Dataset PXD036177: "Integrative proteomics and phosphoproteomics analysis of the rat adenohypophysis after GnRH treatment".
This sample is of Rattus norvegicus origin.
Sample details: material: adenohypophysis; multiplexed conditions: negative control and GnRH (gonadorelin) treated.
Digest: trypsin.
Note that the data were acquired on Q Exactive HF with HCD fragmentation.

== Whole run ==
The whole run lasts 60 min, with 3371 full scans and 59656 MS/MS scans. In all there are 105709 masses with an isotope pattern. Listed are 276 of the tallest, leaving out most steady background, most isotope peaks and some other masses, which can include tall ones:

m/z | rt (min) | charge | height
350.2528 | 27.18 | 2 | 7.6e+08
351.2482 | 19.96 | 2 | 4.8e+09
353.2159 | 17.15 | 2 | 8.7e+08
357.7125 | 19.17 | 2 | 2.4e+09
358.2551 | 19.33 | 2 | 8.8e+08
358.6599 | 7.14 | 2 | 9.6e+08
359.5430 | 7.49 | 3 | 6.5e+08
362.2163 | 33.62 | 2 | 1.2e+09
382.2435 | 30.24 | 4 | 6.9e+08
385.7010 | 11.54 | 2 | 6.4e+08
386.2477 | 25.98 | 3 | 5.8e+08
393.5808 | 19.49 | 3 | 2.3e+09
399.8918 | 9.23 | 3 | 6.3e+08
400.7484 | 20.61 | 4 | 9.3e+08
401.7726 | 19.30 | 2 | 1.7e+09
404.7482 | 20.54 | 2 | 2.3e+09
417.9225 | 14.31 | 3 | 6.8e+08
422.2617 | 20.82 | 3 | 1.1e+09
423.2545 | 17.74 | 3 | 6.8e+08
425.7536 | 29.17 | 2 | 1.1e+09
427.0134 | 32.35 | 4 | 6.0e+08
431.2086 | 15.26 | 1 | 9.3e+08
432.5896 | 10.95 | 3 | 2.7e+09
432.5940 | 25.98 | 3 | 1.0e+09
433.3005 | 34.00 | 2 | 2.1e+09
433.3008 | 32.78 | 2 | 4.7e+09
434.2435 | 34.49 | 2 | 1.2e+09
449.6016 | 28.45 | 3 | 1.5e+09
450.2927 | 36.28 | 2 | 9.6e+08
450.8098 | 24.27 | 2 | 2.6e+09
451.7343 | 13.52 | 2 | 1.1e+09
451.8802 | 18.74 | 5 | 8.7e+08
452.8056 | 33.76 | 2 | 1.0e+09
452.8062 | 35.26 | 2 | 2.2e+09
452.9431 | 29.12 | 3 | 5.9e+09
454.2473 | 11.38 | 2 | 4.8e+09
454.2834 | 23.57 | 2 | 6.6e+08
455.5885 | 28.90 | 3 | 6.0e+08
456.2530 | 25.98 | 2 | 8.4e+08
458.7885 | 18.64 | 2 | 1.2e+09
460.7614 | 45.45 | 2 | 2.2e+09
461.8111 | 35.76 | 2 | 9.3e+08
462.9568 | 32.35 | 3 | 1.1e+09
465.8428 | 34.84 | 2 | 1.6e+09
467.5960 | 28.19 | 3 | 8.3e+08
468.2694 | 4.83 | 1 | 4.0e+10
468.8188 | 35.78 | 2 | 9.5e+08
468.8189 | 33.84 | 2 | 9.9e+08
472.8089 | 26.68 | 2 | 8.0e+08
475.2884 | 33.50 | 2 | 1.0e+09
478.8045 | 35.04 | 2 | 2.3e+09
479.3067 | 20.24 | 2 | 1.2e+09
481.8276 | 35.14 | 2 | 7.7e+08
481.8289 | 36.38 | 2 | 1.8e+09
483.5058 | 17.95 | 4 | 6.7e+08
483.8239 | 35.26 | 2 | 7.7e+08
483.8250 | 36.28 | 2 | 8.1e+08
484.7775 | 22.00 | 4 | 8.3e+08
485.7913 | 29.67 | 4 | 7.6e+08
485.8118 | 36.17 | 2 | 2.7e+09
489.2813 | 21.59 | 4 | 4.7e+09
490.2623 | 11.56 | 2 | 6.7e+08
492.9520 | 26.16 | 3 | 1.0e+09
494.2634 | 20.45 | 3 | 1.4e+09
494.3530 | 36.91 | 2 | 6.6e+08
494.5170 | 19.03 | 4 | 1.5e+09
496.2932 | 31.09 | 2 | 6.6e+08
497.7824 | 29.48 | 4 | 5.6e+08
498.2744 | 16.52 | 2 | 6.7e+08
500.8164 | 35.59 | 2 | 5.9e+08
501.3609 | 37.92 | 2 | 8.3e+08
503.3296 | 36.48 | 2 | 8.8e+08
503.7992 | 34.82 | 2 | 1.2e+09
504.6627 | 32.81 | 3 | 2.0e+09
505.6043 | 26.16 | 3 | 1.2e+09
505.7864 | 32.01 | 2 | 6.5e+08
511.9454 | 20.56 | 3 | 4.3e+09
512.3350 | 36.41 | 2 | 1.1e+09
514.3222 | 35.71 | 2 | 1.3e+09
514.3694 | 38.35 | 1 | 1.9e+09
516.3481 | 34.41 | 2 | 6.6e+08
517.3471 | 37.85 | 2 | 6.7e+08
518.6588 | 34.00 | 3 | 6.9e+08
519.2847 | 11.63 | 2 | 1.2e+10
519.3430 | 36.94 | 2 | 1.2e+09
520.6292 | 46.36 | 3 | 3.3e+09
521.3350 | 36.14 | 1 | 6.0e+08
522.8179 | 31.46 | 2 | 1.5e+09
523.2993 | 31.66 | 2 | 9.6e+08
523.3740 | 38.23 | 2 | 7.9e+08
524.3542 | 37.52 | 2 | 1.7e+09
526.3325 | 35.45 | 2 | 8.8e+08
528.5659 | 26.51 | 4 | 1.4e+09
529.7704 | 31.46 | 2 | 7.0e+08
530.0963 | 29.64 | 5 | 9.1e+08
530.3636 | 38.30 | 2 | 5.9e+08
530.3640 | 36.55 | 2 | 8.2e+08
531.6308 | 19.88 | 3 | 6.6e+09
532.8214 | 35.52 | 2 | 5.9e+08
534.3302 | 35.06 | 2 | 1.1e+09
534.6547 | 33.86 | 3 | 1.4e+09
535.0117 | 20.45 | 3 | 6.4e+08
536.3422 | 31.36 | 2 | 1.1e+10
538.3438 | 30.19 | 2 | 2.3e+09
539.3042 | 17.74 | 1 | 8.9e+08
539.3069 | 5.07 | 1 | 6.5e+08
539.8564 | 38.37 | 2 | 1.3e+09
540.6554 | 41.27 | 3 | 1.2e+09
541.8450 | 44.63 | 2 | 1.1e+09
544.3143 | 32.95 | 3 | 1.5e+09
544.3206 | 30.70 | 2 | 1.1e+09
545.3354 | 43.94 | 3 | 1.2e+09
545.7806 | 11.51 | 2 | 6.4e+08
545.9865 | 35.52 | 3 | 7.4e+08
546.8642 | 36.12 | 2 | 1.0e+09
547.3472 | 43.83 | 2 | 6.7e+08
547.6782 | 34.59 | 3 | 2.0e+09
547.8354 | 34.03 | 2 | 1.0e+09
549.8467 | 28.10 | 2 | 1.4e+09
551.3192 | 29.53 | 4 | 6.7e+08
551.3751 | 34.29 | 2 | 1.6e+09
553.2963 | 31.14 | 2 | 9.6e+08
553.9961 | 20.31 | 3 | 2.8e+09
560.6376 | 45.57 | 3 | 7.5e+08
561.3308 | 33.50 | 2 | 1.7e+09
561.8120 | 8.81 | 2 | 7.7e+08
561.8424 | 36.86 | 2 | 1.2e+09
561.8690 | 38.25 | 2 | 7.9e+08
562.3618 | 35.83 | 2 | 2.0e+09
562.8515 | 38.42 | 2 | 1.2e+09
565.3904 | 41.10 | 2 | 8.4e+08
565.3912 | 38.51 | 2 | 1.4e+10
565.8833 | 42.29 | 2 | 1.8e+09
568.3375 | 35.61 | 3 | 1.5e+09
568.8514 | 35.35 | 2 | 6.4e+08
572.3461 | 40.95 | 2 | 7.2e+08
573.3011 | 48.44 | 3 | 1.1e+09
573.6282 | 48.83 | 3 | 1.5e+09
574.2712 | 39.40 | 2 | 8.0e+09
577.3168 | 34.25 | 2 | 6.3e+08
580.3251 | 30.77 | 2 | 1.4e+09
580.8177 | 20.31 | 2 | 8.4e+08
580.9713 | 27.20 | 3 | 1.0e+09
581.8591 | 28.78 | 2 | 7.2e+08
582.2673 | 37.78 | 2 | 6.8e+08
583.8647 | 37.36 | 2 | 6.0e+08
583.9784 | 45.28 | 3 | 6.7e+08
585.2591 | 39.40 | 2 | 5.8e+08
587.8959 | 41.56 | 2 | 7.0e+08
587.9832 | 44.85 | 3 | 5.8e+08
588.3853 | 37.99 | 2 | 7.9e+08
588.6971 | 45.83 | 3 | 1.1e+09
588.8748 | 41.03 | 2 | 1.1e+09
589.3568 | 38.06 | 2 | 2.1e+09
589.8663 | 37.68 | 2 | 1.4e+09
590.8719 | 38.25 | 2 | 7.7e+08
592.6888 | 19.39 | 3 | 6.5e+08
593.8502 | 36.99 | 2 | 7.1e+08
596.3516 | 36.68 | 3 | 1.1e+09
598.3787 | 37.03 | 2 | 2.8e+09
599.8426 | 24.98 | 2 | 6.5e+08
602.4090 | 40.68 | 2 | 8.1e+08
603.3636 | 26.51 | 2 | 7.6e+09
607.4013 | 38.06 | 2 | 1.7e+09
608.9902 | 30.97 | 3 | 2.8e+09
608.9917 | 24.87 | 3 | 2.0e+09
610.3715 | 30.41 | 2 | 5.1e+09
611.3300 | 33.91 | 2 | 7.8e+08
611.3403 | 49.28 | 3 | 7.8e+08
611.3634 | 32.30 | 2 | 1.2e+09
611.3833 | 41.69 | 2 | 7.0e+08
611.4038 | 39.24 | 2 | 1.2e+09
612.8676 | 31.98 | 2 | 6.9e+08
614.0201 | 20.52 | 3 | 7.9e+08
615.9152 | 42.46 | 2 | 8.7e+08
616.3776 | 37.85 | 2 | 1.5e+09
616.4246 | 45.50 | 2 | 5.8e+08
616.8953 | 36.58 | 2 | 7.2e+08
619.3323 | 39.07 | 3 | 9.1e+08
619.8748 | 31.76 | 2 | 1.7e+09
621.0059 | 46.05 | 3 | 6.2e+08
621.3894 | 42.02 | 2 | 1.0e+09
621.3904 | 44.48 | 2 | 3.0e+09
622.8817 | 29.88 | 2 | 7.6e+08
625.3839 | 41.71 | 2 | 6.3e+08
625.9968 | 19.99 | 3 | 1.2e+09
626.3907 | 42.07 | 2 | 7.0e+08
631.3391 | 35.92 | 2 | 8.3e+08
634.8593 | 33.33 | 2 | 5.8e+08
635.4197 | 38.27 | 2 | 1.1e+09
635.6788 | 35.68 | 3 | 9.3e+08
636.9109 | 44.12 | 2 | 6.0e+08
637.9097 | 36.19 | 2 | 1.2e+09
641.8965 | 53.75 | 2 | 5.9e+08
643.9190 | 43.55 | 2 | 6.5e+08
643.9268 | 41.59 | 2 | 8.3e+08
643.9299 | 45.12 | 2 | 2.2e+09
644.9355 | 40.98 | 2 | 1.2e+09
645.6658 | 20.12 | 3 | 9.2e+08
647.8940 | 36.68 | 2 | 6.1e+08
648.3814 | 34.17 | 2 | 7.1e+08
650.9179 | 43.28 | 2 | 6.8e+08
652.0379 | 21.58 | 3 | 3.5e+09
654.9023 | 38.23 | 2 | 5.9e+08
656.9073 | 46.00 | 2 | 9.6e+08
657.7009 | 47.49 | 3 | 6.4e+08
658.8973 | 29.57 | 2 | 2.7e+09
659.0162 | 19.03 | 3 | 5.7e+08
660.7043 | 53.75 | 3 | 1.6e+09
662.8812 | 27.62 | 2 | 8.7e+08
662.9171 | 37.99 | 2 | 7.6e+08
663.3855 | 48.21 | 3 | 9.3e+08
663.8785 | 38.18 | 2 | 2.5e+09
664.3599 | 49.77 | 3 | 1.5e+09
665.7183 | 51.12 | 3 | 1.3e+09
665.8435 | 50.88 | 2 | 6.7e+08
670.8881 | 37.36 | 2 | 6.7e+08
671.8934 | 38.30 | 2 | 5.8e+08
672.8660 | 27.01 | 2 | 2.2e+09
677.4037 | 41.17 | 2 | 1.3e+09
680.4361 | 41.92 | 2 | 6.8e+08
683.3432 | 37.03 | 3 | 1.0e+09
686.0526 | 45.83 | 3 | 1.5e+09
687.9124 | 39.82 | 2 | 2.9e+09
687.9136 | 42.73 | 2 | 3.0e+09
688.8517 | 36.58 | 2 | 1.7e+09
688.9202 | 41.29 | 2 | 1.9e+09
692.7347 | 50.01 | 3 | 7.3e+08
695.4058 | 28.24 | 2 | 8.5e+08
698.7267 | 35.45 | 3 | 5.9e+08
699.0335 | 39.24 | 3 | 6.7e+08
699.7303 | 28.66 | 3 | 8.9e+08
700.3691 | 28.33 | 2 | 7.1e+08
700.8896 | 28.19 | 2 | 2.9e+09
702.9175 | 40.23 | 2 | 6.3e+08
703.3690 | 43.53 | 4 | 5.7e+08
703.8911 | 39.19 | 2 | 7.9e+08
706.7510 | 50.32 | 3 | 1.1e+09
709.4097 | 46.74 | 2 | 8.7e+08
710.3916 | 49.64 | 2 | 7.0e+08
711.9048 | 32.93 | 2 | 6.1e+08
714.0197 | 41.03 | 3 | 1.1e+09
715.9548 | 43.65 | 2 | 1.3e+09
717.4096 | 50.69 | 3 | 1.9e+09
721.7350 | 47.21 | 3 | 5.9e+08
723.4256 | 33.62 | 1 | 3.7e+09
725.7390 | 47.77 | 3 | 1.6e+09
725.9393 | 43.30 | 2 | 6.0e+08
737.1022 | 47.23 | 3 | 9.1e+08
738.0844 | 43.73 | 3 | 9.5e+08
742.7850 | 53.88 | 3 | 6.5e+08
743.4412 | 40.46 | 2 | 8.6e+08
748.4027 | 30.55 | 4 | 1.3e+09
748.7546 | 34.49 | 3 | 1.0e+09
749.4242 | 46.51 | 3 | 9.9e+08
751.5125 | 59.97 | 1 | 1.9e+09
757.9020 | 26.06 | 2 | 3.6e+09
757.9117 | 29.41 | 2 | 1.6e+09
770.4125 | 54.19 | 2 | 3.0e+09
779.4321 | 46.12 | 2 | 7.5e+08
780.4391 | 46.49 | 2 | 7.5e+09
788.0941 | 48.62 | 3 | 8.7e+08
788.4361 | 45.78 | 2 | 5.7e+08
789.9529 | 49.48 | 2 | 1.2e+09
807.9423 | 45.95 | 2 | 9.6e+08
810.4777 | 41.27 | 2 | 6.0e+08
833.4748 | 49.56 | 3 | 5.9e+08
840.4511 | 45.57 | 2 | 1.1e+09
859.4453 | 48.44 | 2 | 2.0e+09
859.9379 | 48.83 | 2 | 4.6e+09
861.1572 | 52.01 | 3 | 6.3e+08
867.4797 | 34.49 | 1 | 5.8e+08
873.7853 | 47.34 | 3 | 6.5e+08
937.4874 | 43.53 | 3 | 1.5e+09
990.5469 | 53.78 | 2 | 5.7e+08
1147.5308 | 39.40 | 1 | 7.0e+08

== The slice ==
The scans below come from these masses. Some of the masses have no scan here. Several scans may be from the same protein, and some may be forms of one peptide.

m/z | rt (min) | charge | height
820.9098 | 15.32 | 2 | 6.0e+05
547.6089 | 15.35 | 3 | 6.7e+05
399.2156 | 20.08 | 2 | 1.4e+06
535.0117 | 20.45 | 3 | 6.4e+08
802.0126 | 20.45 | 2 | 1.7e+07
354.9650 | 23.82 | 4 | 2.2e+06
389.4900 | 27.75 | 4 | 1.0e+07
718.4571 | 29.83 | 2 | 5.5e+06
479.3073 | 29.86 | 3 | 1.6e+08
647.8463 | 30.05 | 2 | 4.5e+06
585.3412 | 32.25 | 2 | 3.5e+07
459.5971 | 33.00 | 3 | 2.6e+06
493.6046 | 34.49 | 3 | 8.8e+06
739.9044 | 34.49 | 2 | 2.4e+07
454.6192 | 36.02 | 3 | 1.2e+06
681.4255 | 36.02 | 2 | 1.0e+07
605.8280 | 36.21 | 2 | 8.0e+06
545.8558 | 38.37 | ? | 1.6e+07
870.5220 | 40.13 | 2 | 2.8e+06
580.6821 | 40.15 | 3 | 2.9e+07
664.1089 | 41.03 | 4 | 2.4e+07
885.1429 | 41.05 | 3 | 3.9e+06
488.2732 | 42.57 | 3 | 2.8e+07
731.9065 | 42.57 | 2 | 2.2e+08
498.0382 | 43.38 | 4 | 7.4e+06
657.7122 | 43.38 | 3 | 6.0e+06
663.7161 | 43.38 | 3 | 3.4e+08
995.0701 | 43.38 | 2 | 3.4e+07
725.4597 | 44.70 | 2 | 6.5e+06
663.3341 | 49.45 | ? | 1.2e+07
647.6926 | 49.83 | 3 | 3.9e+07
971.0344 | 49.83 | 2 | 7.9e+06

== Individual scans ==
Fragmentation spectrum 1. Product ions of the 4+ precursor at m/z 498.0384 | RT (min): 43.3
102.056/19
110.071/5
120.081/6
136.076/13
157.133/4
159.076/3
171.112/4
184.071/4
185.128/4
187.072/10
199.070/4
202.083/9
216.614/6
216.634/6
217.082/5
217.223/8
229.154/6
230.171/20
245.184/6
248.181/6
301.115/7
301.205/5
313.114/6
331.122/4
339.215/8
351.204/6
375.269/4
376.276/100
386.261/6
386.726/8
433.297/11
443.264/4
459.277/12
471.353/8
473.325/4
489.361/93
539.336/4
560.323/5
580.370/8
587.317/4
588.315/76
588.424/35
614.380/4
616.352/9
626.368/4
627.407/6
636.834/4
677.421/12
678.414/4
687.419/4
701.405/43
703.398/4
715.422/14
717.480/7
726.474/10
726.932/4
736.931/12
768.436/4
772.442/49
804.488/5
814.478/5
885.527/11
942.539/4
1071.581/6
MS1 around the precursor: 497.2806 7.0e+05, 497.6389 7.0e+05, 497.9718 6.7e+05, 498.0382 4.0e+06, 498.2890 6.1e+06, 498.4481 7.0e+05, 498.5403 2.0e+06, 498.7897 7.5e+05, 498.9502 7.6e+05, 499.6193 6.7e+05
Annotation: y1 376.276, y2 489.361, b4 588.315, b6 772.442, b5 701.405, y3 588.424, cleaved tag 230.171, imm. E 102.056, b3 459.277, b7 885.527, int(GE) 187.072, int(NS) 202.083, y2-H2O 471.353, y4 717.480, int(GEN) 301.115, int(ENS-H2O) 313.114, y2 2+ 245.184, b9 1071.581, a4 560.323, int(SE) 217.082, y5 804.488, b1 301.205, int(LA-CO) 157.133, int(ENS) 331.122, int(LG) 171.112, int(SE-H2O) 199.070, b8 942.539, int(LA) 185.128, int(NS-H2O) 184.071, int(SA) 159.076
First choice: (tmt)-ASAELALGENSEVLK(tmt) [99%]
Protein: Aspartate aminotransferase, mitochondrial (Got2, P00507)

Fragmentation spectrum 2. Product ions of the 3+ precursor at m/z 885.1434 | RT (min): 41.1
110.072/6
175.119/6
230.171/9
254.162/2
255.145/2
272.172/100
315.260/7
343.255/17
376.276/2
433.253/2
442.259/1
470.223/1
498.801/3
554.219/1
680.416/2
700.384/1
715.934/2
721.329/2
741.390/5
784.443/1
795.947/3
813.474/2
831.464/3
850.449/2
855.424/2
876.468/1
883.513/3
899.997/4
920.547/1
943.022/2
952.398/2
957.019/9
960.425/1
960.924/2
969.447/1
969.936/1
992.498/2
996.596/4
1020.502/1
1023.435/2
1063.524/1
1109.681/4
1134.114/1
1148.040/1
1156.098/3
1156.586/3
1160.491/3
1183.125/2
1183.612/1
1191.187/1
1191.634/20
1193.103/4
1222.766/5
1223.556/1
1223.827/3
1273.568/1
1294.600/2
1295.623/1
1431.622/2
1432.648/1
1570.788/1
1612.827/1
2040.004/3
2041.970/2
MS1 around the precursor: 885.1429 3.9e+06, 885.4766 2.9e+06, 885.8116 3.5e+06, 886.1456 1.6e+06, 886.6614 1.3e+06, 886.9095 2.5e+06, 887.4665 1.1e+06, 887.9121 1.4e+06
Annotation: y2 272.172, b20 2+ 1191.634, b1 343.255, b15 2+ 957.019, cleaved tag 230.171, a1 315.260, y1 175.119, imm. H 110.072, b9 1222.766, y7 741.390, b8 1109.681, b7 996.596, b14 2+ 899.997, b6 883.513, b13 2+ 831.464, y21 2+ 1156.098, b12 2+ 795.947, y12 1294.600, y2-NH3 255.145, y8 855.424, y9 992.498, b11 2+ 715.934, b20-NH3 2+ 1183.125, b10 2+ 680.416, y2-H2O 254.162, b5 784.443, y11 1223.556, int(PTGVD) 470.223, y10 1063.524, b19 2+ 1134.114
First choice: (tmt)-IPEQSVLLLHAC(cam)AHNPTGVDPR [99%]
Protein: Aspartate aminotransferase, mitochondrial (Got2, P00507)

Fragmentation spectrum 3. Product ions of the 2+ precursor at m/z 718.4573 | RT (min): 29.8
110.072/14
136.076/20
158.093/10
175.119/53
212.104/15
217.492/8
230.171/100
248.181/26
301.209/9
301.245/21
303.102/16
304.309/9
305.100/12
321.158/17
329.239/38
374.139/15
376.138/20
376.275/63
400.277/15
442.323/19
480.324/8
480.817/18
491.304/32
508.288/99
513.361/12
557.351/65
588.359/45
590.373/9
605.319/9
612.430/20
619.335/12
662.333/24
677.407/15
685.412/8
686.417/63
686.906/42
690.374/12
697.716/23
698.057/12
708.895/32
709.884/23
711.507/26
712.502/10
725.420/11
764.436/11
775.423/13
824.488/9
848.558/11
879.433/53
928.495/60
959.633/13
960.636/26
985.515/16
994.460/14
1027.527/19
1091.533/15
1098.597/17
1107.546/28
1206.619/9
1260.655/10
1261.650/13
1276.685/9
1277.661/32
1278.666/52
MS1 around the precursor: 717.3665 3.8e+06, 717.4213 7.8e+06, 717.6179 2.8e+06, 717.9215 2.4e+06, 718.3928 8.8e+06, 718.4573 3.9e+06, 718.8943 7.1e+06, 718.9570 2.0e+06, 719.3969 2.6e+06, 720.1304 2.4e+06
Annotation: cleaved tag 230.171, y1 376.275, y3 588.359, y2 491.304, b4 612.430, b2 400.277, imm. H 110.072, b3 513.361, y4 725.420, b6 848.558, b1 301.209, y5 824.488
First choice: (tmt)-AVLVVHPDK(tmt) [99%]
Protein: Cyclin-G-associated kinase (Gak, P97874)

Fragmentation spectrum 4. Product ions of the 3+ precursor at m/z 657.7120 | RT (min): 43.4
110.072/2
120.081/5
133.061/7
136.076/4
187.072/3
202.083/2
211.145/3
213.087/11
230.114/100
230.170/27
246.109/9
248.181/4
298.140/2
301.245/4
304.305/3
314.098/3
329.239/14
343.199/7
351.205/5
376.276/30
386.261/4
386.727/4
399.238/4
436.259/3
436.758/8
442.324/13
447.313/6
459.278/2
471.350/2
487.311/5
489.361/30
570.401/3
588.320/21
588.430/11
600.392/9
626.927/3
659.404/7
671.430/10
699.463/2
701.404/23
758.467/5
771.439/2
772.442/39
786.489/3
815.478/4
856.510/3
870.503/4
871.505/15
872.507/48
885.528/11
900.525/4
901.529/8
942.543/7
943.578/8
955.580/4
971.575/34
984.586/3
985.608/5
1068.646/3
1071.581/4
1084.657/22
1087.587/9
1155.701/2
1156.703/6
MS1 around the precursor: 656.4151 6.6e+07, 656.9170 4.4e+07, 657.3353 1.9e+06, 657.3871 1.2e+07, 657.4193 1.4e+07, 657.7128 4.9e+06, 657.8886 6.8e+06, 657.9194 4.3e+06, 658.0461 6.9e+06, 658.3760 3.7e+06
Against scan 1, the neutral mass is about 18.01 Da lighter. Recurring here: that scan's b5, b6, b7, b8, b9, y1, y2 and y3. Shifted by that mass: scan 1's y4 to 699.463, y5 to 786.489.
Annotation: b6 772.442, y1 376.276, y2 489.361, cleaved tag 230.170, b5 701.404, b4 588.320, b7 885.528, y3 588.430, b8 942.543, b9 1071.581, y5 786.489, y2-H2O 471.350, y4 699.463, b3 459.278, int(SE(-h2o)V) 298.140
First choice: (tmt)-ASAELALGENSE(-h2o)VLK(tmt) [50%] or (tmt)-ASAELALGENS(-h2o)EVLK(tmt) [40%]
Protein: Aspartate aminotransferase, mitochondrial (Got2, P00507)

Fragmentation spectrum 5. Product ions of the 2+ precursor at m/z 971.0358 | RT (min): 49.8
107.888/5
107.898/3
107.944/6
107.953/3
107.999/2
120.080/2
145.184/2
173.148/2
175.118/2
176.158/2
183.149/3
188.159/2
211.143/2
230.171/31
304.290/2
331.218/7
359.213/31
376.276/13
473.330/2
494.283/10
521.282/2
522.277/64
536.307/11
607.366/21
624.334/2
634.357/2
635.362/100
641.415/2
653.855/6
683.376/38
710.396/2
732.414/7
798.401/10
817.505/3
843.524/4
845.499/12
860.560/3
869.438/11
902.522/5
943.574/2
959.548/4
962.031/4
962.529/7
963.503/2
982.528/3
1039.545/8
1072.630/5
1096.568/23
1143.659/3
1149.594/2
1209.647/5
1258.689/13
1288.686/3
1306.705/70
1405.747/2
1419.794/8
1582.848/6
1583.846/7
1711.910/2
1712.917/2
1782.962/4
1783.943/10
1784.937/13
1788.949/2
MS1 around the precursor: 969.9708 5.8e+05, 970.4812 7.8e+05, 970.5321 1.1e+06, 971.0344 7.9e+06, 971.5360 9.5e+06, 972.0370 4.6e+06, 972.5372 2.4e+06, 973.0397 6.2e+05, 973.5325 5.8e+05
Annotation: b3 635.362, y10 1306.705, b2 522.277, y3 683.376, cleaved tag 230.171, b1 359.213, y8 1096.568, a3 607.366, y1 376.276, b10 1258.689, b5 845.499, y5 869.438, y2 536.307, y4 798.401, a2 494.283, y11 1419.794, y7 1039.545, a1 331.218, y12 13C 1583.846, prec-NH3 2+ 962.529, b4 732.414, y10 2+ 653.855, y12 1582.848, b8 1072.630, b6 902.522, y9 1209.647, b7 959.548, prec-H2O 2+ 962.031, a5 817.505, y10-H2O 1288.686, y6 982.528, b9 1143.659, int(LP-CO) 183.149, imm. F 120.080, int(LP) 211.143, y11 2+ 710.396, b11 1405.747
First choice: (tmt)-EYLPIGGLADFC(cam)K(tmt) [99%]
Protein: Aspartate aminotransferase, mitochondrial (Got2, P00507)

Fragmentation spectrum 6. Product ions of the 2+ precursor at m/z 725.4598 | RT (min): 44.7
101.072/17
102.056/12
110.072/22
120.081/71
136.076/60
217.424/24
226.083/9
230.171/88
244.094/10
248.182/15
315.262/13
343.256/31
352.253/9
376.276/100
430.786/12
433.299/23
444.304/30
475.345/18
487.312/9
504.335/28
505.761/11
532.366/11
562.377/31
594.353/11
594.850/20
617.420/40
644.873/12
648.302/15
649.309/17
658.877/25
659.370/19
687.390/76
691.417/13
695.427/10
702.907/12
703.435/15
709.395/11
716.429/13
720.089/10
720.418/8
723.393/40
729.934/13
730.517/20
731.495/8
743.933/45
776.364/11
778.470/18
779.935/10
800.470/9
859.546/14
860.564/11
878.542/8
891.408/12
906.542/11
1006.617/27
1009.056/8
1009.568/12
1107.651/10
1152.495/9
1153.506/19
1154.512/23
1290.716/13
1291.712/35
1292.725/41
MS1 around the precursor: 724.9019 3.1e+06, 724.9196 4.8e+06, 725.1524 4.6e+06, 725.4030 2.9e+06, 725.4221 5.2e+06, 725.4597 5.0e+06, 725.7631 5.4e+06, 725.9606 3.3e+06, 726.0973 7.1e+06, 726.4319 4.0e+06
Annotation: y1 376.276, cleaved tag 230.171, imm. Y 136.076, b1 343.256, b2 444.304, y7 1006.617, y2 433.299, a1 315.262, y3 532.366, y8 1107.651, y4 695.427
First choice: (tmt)-LTPTLYVGK(tmt) [99%]
Protein: Serine/threonine-protein kinase/endoribonuclease IRE1 (Ern1, A0A0G2K2H4)

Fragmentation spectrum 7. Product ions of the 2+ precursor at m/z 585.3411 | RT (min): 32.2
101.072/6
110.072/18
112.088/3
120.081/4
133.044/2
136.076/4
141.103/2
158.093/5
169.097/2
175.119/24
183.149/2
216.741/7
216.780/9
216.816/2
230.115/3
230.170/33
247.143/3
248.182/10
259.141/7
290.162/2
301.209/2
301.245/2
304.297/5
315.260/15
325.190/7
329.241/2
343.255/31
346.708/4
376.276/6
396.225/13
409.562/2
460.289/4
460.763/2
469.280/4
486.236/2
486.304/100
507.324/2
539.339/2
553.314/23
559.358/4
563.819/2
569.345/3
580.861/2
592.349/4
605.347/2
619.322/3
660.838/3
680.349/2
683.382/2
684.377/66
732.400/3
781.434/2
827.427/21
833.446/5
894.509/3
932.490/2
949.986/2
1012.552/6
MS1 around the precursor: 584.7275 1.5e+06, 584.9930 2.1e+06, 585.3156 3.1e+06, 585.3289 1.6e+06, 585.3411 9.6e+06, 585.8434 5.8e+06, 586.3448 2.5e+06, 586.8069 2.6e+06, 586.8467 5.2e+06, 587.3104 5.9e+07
Annotation: y4 486.304, b4 684.377, cleaved tag 230.170, b1 343.255, y1 175.119, y7 827.427, a1 315.260, y2-NH3 259.141, y1-NH3 158.093, y4-NH3 469.280, imm. R-NH3 112.088, b3 569.345, b6 894.509, b5 781.434
First choice: (tmt)-LPEDPITR [95%]
Protein: Large ribosomal subunit protein bL9m (Mrpl9, Q641X9)

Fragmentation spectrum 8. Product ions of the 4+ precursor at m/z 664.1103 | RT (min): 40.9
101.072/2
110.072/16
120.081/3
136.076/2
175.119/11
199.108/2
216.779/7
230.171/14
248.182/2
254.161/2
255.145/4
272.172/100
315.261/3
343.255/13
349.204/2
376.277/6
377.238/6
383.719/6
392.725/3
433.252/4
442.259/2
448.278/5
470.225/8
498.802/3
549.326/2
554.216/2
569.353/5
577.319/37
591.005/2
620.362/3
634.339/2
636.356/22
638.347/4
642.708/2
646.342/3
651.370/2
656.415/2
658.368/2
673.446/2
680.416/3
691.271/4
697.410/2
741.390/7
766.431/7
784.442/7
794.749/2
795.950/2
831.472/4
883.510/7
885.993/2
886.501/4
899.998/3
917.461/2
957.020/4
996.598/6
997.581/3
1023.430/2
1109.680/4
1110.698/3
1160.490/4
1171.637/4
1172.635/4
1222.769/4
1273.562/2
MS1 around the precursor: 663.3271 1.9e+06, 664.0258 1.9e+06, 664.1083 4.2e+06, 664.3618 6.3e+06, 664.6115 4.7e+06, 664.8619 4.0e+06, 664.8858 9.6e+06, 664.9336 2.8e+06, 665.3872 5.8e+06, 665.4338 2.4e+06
The same neutral mass as scan 2, at another charge and at about the same time. Shared peaks include scan 2's b10 2+, b12 2+, b13 2+, b14 2+, b15 2+, y1, y2 and y7.
Annotation: y2 272.172, imm. H 110.072, cleaved tag 230.171, b1 343.255, y1 175.119, int(PTGVD) 470.225, y7 741.390, b5 784.442, b6 883.510, b5-H2O 766.431, b7 996.598, b3 569.353, b8 1109.680, b13 2+ 831.472, y2-NH3 255.145, b15 2+ 957.020, b9 1222.769, b15 3+ 638.347, b14 2+ 899.998, a1 315.261, b10 2+ 680.416, imm. Q 101.072, b4 697.410, b20 3+ 794.749, b12 2+ 795.950, y2-H2O 254.161, int(PT) 199.108
First choice: (tmt)-IPEQSVLLLHAC(cam)AHNPTGVDPR [99%]
Protein: Aspartate aminotransferase, mitochondrial (Got2, P00507)

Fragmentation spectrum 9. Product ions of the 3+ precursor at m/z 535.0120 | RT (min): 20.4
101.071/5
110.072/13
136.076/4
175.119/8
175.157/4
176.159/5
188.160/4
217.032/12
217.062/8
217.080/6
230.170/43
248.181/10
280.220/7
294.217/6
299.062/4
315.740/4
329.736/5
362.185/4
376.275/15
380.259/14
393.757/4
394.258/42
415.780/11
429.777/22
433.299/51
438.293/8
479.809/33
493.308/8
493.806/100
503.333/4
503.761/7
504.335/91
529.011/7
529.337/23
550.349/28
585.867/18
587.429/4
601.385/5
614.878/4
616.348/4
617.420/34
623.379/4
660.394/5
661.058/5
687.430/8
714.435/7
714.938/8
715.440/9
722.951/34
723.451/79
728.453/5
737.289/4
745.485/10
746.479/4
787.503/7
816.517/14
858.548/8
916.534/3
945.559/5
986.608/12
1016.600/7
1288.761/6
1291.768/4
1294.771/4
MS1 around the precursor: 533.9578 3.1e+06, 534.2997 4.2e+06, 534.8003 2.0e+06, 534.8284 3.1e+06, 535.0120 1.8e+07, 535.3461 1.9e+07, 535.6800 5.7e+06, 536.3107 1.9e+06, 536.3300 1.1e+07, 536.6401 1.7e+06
Annotation: b5 2+ 493.806, y3 504.335, y2 433.299, cleaved tag 230.170, b3 2+ 394.258, y4 617.420, b6 2+ 550.349, prec-NH3 3+ 529.337, b4 2+ 429.777, b7 2+ 585.867, y1 376.275, y6 816.517, b5 986.608, y5 745.485, b4 858.548, b3 787.503, prec-H2O 3+ 529.011, y8 1016.600, b1 2+ 294.217, b2 2+ 329.736, imm. Q 101.071, y5-NH3 728.453, y7 945.559, b1 587.429
First choice: (tmt)-K(tmt)AEAQIAGK(tmt) [99%]
Protein: Aspartate aminotransferase, mitochondrial (Got2, P00507)

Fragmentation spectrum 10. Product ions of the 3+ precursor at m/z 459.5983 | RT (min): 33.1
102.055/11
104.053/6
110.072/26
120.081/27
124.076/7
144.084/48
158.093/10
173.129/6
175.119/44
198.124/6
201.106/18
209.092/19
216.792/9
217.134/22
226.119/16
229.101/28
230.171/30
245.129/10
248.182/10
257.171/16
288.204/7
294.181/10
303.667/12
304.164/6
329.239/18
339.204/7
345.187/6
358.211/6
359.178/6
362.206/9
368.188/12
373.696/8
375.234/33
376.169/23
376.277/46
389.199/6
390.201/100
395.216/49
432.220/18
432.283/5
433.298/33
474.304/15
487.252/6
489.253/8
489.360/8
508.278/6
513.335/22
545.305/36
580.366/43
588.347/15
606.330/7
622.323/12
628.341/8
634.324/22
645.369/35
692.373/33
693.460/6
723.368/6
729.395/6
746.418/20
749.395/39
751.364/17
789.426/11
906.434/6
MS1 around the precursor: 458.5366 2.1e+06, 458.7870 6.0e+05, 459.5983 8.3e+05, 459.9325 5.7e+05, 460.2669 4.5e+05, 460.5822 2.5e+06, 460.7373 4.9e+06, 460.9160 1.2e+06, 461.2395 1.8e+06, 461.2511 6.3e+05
Annotation: y1 376.277, cleaved tag 230.171, imm. F 120.081, imm. H 110.072, y2 513.335, b4 751.364, y2 2+ 257.171, b3 622.323, imm. E 102.055, a4 723.368, imm. M 104.053, b2 508.278
First choice: (tmt)-FMNELHK(tmt) [98%]
Protein: Synaptotagmin-1 (Syt1, P21707)
Likely co-fragmented peptide: (tmt)-C(cam)PFTGNVSIR/3 at m/z 460.58, with y1 175.119, y2 288.204, y3 375.234, y4 474.304, b2 487.252, y5 588.347, b3 634.324, y6 645.369, y7 746.418, b6 906.434

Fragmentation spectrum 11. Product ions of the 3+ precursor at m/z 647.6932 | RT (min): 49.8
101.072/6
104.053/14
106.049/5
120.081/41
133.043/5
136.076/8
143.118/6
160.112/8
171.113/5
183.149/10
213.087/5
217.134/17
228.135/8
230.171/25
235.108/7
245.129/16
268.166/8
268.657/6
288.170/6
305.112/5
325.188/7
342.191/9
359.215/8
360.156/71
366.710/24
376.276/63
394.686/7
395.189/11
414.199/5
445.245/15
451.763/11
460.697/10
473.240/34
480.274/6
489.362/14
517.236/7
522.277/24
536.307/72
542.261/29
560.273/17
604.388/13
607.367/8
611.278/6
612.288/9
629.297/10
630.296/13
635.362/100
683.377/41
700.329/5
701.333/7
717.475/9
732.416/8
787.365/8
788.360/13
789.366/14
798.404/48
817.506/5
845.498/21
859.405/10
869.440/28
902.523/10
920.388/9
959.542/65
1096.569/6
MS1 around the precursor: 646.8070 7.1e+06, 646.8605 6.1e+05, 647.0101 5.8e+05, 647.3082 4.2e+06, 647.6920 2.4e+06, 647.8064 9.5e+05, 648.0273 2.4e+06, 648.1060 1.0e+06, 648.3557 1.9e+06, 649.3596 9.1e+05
The same neutral mass as scan 5, in a different charge state and at about the same time. The peaks in common include scan 5's b6, b7, y1, y2, y3, y4, y5 and y8.
Annotation: b3 635.362, y2 536.307, b7 959.542, y1 376.276, y4 798.404, y3 683.377, imm. F 120.081, y5 869.440, cleaved tag 230.171, b2 522.277, b5 845.498, b6 902.523, y3 2+ 342.191, int(PIG) 268.166, a3 607.367, b1 359.215, int(IGG) 228.135, b4 732.416, imm. Y 136.076, int(PIGG) 325.188, y8 1096.569, y2 2+ 268.657, int(IG-CO) 143.118, a5 817.506, imm. C(cam) 133.043, int(IG) 171.113
First choice: (tmt)-EYLPIGGLADFC(cam)K(tmt) [99%]
Protein: Aspartate aminotransferase, mitochondrial (Got2, P00507)

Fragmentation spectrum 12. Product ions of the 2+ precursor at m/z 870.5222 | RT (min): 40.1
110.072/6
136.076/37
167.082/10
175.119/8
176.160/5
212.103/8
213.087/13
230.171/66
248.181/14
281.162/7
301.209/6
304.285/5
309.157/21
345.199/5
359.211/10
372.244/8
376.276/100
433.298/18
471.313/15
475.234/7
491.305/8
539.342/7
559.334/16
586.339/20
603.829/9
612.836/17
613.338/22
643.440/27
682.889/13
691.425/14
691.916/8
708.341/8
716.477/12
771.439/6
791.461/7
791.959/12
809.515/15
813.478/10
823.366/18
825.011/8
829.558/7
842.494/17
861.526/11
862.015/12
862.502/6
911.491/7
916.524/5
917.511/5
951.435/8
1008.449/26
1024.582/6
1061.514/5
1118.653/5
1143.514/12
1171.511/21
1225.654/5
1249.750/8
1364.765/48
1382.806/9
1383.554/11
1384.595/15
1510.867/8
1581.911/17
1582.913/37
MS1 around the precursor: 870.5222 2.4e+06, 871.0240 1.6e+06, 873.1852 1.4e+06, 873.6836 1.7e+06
Annotation: y1 376.276, cleaved tag 230.171, b7 1364.765, y7 2+ 691.425, b7 2+ 682.889, prec-NH3 2+ 862.015, b2 716.477, prec-H2O 2+ 861.526, b1 359.211, y2 491.305, b6 1249.750, b3 829.558, y5 911.491, y6 1024.582, b5-H2O 1118.653
First choice: (tmt)-EK(tmt)LC(cam)FLDK(tmt) [98%]
Protein: Very-long-chain enoyl-CoA reductase (Tecr, Q64232)

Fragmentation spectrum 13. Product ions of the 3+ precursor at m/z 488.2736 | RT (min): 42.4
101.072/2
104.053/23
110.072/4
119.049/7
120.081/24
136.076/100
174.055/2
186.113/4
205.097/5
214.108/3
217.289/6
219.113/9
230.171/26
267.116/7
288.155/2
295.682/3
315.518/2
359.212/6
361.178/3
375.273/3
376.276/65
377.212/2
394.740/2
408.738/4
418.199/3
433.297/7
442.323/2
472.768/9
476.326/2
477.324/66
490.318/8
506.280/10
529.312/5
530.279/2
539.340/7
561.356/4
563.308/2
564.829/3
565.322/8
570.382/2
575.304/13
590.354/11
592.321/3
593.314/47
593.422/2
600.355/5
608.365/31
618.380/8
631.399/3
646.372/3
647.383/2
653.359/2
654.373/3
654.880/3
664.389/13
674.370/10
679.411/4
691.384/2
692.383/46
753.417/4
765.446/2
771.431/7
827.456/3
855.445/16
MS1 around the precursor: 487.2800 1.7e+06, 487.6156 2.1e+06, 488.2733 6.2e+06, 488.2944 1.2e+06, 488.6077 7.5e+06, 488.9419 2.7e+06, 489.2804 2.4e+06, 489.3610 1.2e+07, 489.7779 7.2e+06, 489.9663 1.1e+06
Annotation: imm. Y 136.076, y2 477.324, y1 376.276, b3 593.314, b4 692.383, y3 608.365, cleaved tag 230.171, imm. F 120.081, imm. M 104.053, b5 855.445, b3-H2O 575.304, a4 664.389, y3-H2O 590.354, b2 506.280, b4-H2O 674.370, a3 565.322, y4 771.431, b1 359.212, y4-H2O 753.417, y3-H2O 2+ 295.682, a5 827.456, y4-H2O 2+ 377.212
First choice: (tmt)-EFSVYMTK(tmt) [99%]
Protein: Aspartate aminotransferase, mitochondrial (Got2, P00507)

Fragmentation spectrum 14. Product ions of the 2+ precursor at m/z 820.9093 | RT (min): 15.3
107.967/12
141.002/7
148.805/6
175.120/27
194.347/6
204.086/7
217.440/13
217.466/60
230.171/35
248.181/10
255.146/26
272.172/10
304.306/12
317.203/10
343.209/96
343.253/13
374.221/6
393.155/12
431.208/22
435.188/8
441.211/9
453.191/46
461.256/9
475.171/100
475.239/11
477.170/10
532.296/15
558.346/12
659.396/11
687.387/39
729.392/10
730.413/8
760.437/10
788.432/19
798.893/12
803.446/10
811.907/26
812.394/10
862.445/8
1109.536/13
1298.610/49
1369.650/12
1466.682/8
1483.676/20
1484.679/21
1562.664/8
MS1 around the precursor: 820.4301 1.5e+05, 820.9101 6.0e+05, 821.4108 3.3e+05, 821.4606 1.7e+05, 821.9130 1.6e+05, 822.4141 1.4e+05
Annotation: y3 343.209, b12 1298.610, cleaved tag 230.171, y1 175.120, y2-NH3 255.146, prec-H2O 2+ 811.907, b4 532.296, y11 1109.536, b13 1369.650, b1 317.203, prec-NH3 2+ 812.394, y2 272.172, b3 461.256, y4-NH3 441.211, b8 862.445, b14 1466.682, b2 374.221
First choice: (tmt)-SGSAGTTAGTYDAPR [99%]
Protein: Afadin (Afdn, O35889)

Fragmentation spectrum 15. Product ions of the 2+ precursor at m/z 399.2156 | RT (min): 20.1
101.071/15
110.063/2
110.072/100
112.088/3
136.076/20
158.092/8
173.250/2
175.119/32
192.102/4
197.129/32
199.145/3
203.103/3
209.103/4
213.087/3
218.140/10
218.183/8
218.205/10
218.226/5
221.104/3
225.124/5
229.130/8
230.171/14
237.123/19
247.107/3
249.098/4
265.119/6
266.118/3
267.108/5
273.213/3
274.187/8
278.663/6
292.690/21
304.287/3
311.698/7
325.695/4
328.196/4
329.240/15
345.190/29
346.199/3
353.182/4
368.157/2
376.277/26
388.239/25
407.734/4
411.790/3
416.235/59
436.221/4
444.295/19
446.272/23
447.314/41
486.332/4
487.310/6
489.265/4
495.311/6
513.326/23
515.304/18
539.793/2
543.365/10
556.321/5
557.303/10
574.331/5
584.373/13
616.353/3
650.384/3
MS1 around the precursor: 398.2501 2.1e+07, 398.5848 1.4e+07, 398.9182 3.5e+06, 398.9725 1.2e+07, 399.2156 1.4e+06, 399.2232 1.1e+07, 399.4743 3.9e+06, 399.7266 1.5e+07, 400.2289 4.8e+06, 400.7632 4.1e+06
Annotation: no assignments
First choice: unidentified

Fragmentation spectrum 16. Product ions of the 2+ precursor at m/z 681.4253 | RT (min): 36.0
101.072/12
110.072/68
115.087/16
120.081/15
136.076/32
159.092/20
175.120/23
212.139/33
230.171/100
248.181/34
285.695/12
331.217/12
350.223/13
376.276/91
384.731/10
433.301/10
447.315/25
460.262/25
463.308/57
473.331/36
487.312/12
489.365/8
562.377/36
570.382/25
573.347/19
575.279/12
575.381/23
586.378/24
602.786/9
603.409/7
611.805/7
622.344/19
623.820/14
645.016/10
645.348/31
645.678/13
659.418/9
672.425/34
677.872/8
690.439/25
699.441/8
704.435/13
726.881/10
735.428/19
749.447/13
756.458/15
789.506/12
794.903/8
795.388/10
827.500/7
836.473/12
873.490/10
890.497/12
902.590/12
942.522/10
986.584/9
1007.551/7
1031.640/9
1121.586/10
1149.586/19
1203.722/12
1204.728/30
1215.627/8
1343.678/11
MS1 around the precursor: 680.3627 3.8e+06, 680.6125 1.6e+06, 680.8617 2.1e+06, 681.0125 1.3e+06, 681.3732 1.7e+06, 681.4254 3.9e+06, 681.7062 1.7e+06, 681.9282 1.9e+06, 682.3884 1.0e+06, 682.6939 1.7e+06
Annotation: cleaved tag 230.171, y1 376.276, b4 672.425, b2 460.262, y4 690.439, y3-NH3 586.378, b3 573.347, y6 902.590, b1 331.217, y5 789.506, b6 873.490, b7 986.584, y7 1031.640, y2 489.365, y3 603.409
First choice: (tmt)-TQ(deam)LVSNLK(tmt) [99%]
Protein: Aspartate aminotransferase, mitochondrial (Got2, P00507)

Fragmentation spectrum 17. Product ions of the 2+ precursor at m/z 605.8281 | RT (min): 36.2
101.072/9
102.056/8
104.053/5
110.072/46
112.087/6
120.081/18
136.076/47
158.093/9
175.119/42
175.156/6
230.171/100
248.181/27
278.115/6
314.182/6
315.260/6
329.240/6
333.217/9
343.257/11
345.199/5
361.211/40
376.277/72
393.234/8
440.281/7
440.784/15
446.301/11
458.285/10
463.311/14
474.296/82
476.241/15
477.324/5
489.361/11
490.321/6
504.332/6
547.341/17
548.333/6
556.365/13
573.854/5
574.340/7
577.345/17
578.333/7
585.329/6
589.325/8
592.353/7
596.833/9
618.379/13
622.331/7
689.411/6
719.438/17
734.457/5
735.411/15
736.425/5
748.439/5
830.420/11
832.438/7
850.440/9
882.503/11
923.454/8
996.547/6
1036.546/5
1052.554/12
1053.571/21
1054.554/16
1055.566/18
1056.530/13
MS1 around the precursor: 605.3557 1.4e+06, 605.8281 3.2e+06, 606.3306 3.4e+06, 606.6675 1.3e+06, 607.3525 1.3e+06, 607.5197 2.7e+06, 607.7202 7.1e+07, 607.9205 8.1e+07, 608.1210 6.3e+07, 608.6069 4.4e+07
Annotation: cleaved tag 230.171, imm. Y 136.076, y1 175.119, b1 361.211, b2 476.241, y7 735.411, a1 333.217, y1-NH3 158.093, y8 850.440, b3 589.325, y6 622.331, imm. R-NH3 112.087, imm. M 104.053, b8 1036.546
First choice: (tmt)-MN(deam)LGVGAYR [65%] or (tmt)-MLDNLGYR [30%]
Protein: Aspartate aminotransferase, mitochondrial (Got2, P00507), if the peptide is right

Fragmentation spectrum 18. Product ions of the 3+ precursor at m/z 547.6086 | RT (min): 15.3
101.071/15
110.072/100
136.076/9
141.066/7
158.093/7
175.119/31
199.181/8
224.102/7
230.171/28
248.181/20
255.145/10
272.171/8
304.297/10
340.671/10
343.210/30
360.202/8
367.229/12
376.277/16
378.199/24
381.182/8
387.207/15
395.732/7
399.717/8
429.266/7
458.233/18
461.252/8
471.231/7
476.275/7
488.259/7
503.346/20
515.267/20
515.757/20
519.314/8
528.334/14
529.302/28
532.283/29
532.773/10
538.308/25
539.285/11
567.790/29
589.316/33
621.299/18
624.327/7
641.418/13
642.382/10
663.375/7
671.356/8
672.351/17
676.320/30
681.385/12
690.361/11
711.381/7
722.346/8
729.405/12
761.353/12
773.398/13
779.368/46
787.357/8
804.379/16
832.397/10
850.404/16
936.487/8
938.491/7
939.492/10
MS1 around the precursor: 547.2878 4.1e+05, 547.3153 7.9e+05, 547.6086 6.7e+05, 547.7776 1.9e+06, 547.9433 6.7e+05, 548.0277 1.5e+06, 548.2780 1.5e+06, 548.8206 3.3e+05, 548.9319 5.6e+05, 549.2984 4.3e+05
The same neutral mass as scan 14, at another charge and at about the same time. Recurring here: that scan's b3, b4, y1, y2 and y3.
Annotation: y7 779.368, b5 589.316, y1 175.119, y3 343.210, b4 532.283, cleaved tag 230.171, y5 621.299, y4 458.233, b6-H2O 672.351, y8 850.404, b7-H2O 773.398, y7-H2O 761.353, b6 690.361, y2-NH3 255.145, y8-H2O 832.397, imm. Y 136.076, b3 461.252, y7-H2O 2+ 381.182, y6 722.346, y2 272.171, y1-NH3 158.093
First choice: (tmt)-SGSAGTTAGTYDAPR [99%]
Protein: Afadin (Afdn, O35889)

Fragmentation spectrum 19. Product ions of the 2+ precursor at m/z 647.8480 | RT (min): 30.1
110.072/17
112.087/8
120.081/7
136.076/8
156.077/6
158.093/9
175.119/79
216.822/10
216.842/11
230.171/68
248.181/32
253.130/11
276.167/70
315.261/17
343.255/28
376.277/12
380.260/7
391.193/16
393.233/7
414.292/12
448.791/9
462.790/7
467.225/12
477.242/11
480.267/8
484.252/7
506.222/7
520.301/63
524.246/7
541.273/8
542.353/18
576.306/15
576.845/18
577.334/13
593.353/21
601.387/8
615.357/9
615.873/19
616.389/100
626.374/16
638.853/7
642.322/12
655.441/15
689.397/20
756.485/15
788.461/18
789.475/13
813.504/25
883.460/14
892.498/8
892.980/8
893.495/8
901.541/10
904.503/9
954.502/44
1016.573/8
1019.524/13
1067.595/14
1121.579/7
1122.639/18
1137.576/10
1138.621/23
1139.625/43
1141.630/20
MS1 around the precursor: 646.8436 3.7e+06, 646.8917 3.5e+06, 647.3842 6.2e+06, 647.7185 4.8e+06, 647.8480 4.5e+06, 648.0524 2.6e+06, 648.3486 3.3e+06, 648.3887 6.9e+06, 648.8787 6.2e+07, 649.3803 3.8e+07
Annotation: y1 175.119, y2 276.167, cleaved tag 230.171, b3 593.353, y3 391.193, b5 789.475, b7 1019.524, b6 904.503, y1-NH3 158.093, b2 480.267, imm. R-NH3 112.087, imm. Y 136.076, prec-H2O 2+ 638.853, b1 393.233, y4 506.222
First choice: (tmt)-YSIPVN(deam)DTR [99%]
Protein: Cyclin-G-associated kinase (Gak, P97874)

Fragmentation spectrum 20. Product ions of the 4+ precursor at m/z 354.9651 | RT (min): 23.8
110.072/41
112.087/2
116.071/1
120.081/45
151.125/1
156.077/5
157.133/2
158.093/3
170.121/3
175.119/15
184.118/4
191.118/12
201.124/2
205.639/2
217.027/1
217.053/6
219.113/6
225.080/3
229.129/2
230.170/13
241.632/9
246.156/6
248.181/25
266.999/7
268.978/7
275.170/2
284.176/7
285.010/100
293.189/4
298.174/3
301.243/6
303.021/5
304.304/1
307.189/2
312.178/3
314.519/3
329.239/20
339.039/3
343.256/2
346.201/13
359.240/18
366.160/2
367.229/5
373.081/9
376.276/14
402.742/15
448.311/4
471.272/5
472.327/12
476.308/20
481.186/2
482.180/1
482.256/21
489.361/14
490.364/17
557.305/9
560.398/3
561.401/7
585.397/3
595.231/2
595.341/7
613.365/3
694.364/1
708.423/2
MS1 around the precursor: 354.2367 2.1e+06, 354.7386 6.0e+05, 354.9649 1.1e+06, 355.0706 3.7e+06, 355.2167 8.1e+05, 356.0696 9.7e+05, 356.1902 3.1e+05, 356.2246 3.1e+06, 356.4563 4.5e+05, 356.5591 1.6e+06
Annotation: imm. F 120.081, imm. H 110.072, b2 482.256, y5-H2O 2+ 402.742, y1 376.276, y4-H2O 2+ 346.201, cleaved tag 230.170, b2 2+ 241.632, b3 595.341, b1 367.229, b1 2+ 184.118, b3 2+ 298.174, b4 708.423
First choice: (tmt)-HDIIGEFK(tmt) [80%]
Protein: Synaptotagmin-1 (Syt1, P21707), if the peptide is right

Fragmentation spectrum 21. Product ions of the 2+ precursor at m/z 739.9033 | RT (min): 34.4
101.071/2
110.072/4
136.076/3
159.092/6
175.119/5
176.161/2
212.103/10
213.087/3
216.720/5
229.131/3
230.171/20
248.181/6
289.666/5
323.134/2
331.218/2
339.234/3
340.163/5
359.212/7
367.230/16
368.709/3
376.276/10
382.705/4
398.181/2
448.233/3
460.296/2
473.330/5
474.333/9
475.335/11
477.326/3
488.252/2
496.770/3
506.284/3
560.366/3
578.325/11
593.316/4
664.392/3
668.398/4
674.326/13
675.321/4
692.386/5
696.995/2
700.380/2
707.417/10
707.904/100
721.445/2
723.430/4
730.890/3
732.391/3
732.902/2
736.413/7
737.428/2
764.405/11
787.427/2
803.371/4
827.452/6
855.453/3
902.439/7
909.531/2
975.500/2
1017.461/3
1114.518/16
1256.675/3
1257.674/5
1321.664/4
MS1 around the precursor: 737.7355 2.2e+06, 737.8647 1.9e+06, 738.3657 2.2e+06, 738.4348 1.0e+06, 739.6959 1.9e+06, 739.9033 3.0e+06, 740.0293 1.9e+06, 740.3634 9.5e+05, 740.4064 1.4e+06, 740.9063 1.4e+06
Relative to scan 13, this peptide measures about 15.99 Da heavier. The peaks in common include that scan's b1, b2, b3, b4, b5, y1 and y2. Shifted by that mass: that scan's y4 to 787.427.
Annotation: prec-CH4SO 2+ 707.904, cleaved tag 230.171, y1 376.276, b1 359.212, a5 827.452, b4 692.386, y4-CH4SO 723.430, b3 593.316, b5 855.453, imm. Y 136.076, y3-CH4SO 560.366, a4 664.392, y2 477.326, b2 506.284, y6-CH4SO 909.531, a1 331.218, y2-NH3 460.296, y4 787.427
First choice: (tmt)-EFSVYM(ox)TK(tmt) [90%]
Protein: Aspartate aminotransferase, mitochondrial (Got2, P00507)

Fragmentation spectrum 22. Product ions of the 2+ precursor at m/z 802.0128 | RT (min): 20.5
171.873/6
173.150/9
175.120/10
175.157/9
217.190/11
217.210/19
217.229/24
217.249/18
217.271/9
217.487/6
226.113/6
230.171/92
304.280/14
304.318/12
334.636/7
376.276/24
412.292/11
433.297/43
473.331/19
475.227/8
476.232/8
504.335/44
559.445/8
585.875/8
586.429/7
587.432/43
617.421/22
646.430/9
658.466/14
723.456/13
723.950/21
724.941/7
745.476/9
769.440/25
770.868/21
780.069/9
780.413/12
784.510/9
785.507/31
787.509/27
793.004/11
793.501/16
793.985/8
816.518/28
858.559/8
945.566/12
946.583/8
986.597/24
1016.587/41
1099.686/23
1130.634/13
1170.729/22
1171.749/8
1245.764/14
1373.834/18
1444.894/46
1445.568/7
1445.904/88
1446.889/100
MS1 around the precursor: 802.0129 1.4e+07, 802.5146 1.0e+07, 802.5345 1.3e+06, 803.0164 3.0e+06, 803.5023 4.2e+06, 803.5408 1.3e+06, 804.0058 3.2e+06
The same neutral mass as scan 9, at another charge and at about the same time. Shared peaks include scan 9's y1, y2, y3, y4, y5, y6, y7 and y8.
Annotation: cleaved tag 230.171, y3 504.335, y2 433.297, b1 587.432, y8 1016.587, y6 816.518, b3 787.509, y1 376.276, b5 986.597, b6 1099.686, b7 1170.729, y4 617.421, prec-NH3 2+ 793.501, b2 658.466, y7 945.566, prec-H2O 2+ 793.004, y5 745.476, b4 858.559, b7 2+ 585.875
First choice: (tmt)-K(tmt)AEAQIAGK(tmt) [99%]
Protein: Aspartate aminotransferase, mitochondrial (Got2, P00507)

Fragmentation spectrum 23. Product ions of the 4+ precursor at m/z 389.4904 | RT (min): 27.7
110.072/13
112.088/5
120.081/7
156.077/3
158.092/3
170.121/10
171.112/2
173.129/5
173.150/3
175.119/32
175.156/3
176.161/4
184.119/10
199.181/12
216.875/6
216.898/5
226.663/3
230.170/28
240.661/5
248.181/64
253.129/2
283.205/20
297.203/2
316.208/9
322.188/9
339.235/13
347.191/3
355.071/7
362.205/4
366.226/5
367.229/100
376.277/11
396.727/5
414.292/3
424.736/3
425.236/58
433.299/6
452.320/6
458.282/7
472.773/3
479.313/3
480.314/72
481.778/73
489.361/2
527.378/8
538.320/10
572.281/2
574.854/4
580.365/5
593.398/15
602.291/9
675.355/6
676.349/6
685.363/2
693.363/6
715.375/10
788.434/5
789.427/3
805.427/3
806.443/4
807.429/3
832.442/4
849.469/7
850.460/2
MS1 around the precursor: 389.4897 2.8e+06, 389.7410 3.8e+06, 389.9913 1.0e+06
Annotation: y6 2+ 481.778, b2 480.314, y1 175.119, cleaved tag 230.170, b3 593.398, imm. H 110.072, y7 2+ 538.320, a2 452.320, b2 2+ 240.661, imm. R-NH3 112.088, y1-NH3 158.092, b3 2+ 297.203
First choice: (tmt)-IHLMQNGK(tmt)R [60%]
Protein: Synaptotagmin-1 (Syt1, P21707) (or a close relative), if the peptide is right

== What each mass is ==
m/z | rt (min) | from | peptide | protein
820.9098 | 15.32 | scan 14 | (tmt)-SGSAGTTAGTYDAPR | Afdn
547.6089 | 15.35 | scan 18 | (tmt)-SGSAGTTAGTYDAPR | Afdn
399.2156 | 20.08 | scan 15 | unassigned | -
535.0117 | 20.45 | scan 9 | (tmt)-K(tmt)AEAQIAGK(tmt) | Got2
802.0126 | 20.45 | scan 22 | (tmt)-K(tmt)AEAQIAGK(tmt) | Got2
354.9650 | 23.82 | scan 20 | (tmt)-HDIIGEFK(tmt) (uncertain) | Syt1, if the peptide is right
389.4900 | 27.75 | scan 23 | (tmt)-IHLMQNGK(tmt)R (uncertain) | Syt1 (or a close relative), if the peptide is right
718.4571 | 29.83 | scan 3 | (tmt)-AVLVVHPDK(tmt) | Gak
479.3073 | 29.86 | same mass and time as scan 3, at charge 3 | (tmt)-AVLVVHPDK(tmt) | Gak
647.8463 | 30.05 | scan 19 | (tmt)-YSIPVN(deam)DTR | Gak
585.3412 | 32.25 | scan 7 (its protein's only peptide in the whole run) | (tmt)-LPEDPITR | Mrpl9 (rests on one peptide)
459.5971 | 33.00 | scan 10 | (tmt)-FMNELHK(tmt) | Syt1
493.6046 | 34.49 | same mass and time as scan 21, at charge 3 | (tmt)-EFSVYM(ox)TK(tmt) | Got2
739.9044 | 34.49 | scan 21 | (tmt)-EFSVYM(ox)TK(tmt) | Got2
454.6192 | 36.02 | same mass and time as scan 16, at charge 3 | (tmt)-TQ(deam)LVSNLK(tmt) | Got2
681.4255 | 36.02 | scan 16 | (tmt)-TQ(deam)LVSNLK(tmt) | Got2
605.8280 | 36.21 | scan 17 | (tmt)-MN(deam)LGVGAYR (uncertain) | Got2, if the peptide is right
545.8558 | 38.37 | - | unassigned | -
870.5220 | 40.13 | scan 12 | (tmt)-EK(tmt)LC(cam)FLDK(tmt) | Tecr
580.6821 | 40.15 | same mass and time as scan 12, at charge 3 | (tmt)-EK(tmt)LC(cam)FLDK(tmt) | Tecr
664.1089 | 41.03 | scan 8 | (tmt)-IPEQSVLLLHAC(cam)AHNPTGVDPR | Got2
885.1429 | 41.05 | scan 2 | (tmt)-IPEQSVLLLHAC(cam)AHNPTGVDPR | Got2
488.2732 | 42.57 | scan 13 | (tmt)-EFSVYMTK(tmt) | Got2
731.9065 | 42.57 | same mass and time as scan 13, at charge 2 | (tmt)-EFSVYMTK(tmt) | Got2
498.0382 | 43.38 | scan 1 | (tmt)-ASAELALGENSEVLK(tmt) | Got2
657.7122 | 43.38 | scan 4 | (tmt)-ASAELALGENSE(-h2o)VLK(tmt) (site uncertain) | Got2
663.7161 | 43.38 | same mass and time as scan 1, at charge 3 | (tmt)-ASAELALGENSEVLK(tmt) | Got2
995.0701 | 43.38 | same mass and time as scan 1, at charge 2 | (tmt)-ASAELALGENSEVLK(tmt) | Got2
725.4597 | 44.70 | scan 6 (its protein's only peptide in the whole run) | (tmt)-LTPTLYVGK(tmt) | Ern1 (rests on one peptide)
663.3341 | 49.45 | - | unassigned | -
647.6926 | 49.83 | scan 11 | (tmt)-EYLPIGGLADFC(cam)K(tmt) | Got2
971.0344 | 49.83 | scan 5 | (tmt)-EYLPIGGLADFC(cam)K(tmt) | Got2

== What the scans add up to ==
- Scans 1, 2, 4, 5, 8, 9, 11, 13, 16, 21 and 22: 6 peptides of Aspartate aminotransferase, mitochondrial (Got2, P00507). These scans cover residues 82-90, 95-122, 201-222, 356-363 and 397-404 of its 430 residues. Scan 17 may belong here too.
- Scans 3 and 19: 2 peptides of Cyclin-G-associated kinase (Gak, P97874). These scans cover residues 276-284 and 1264-1272 of its 1305 residues.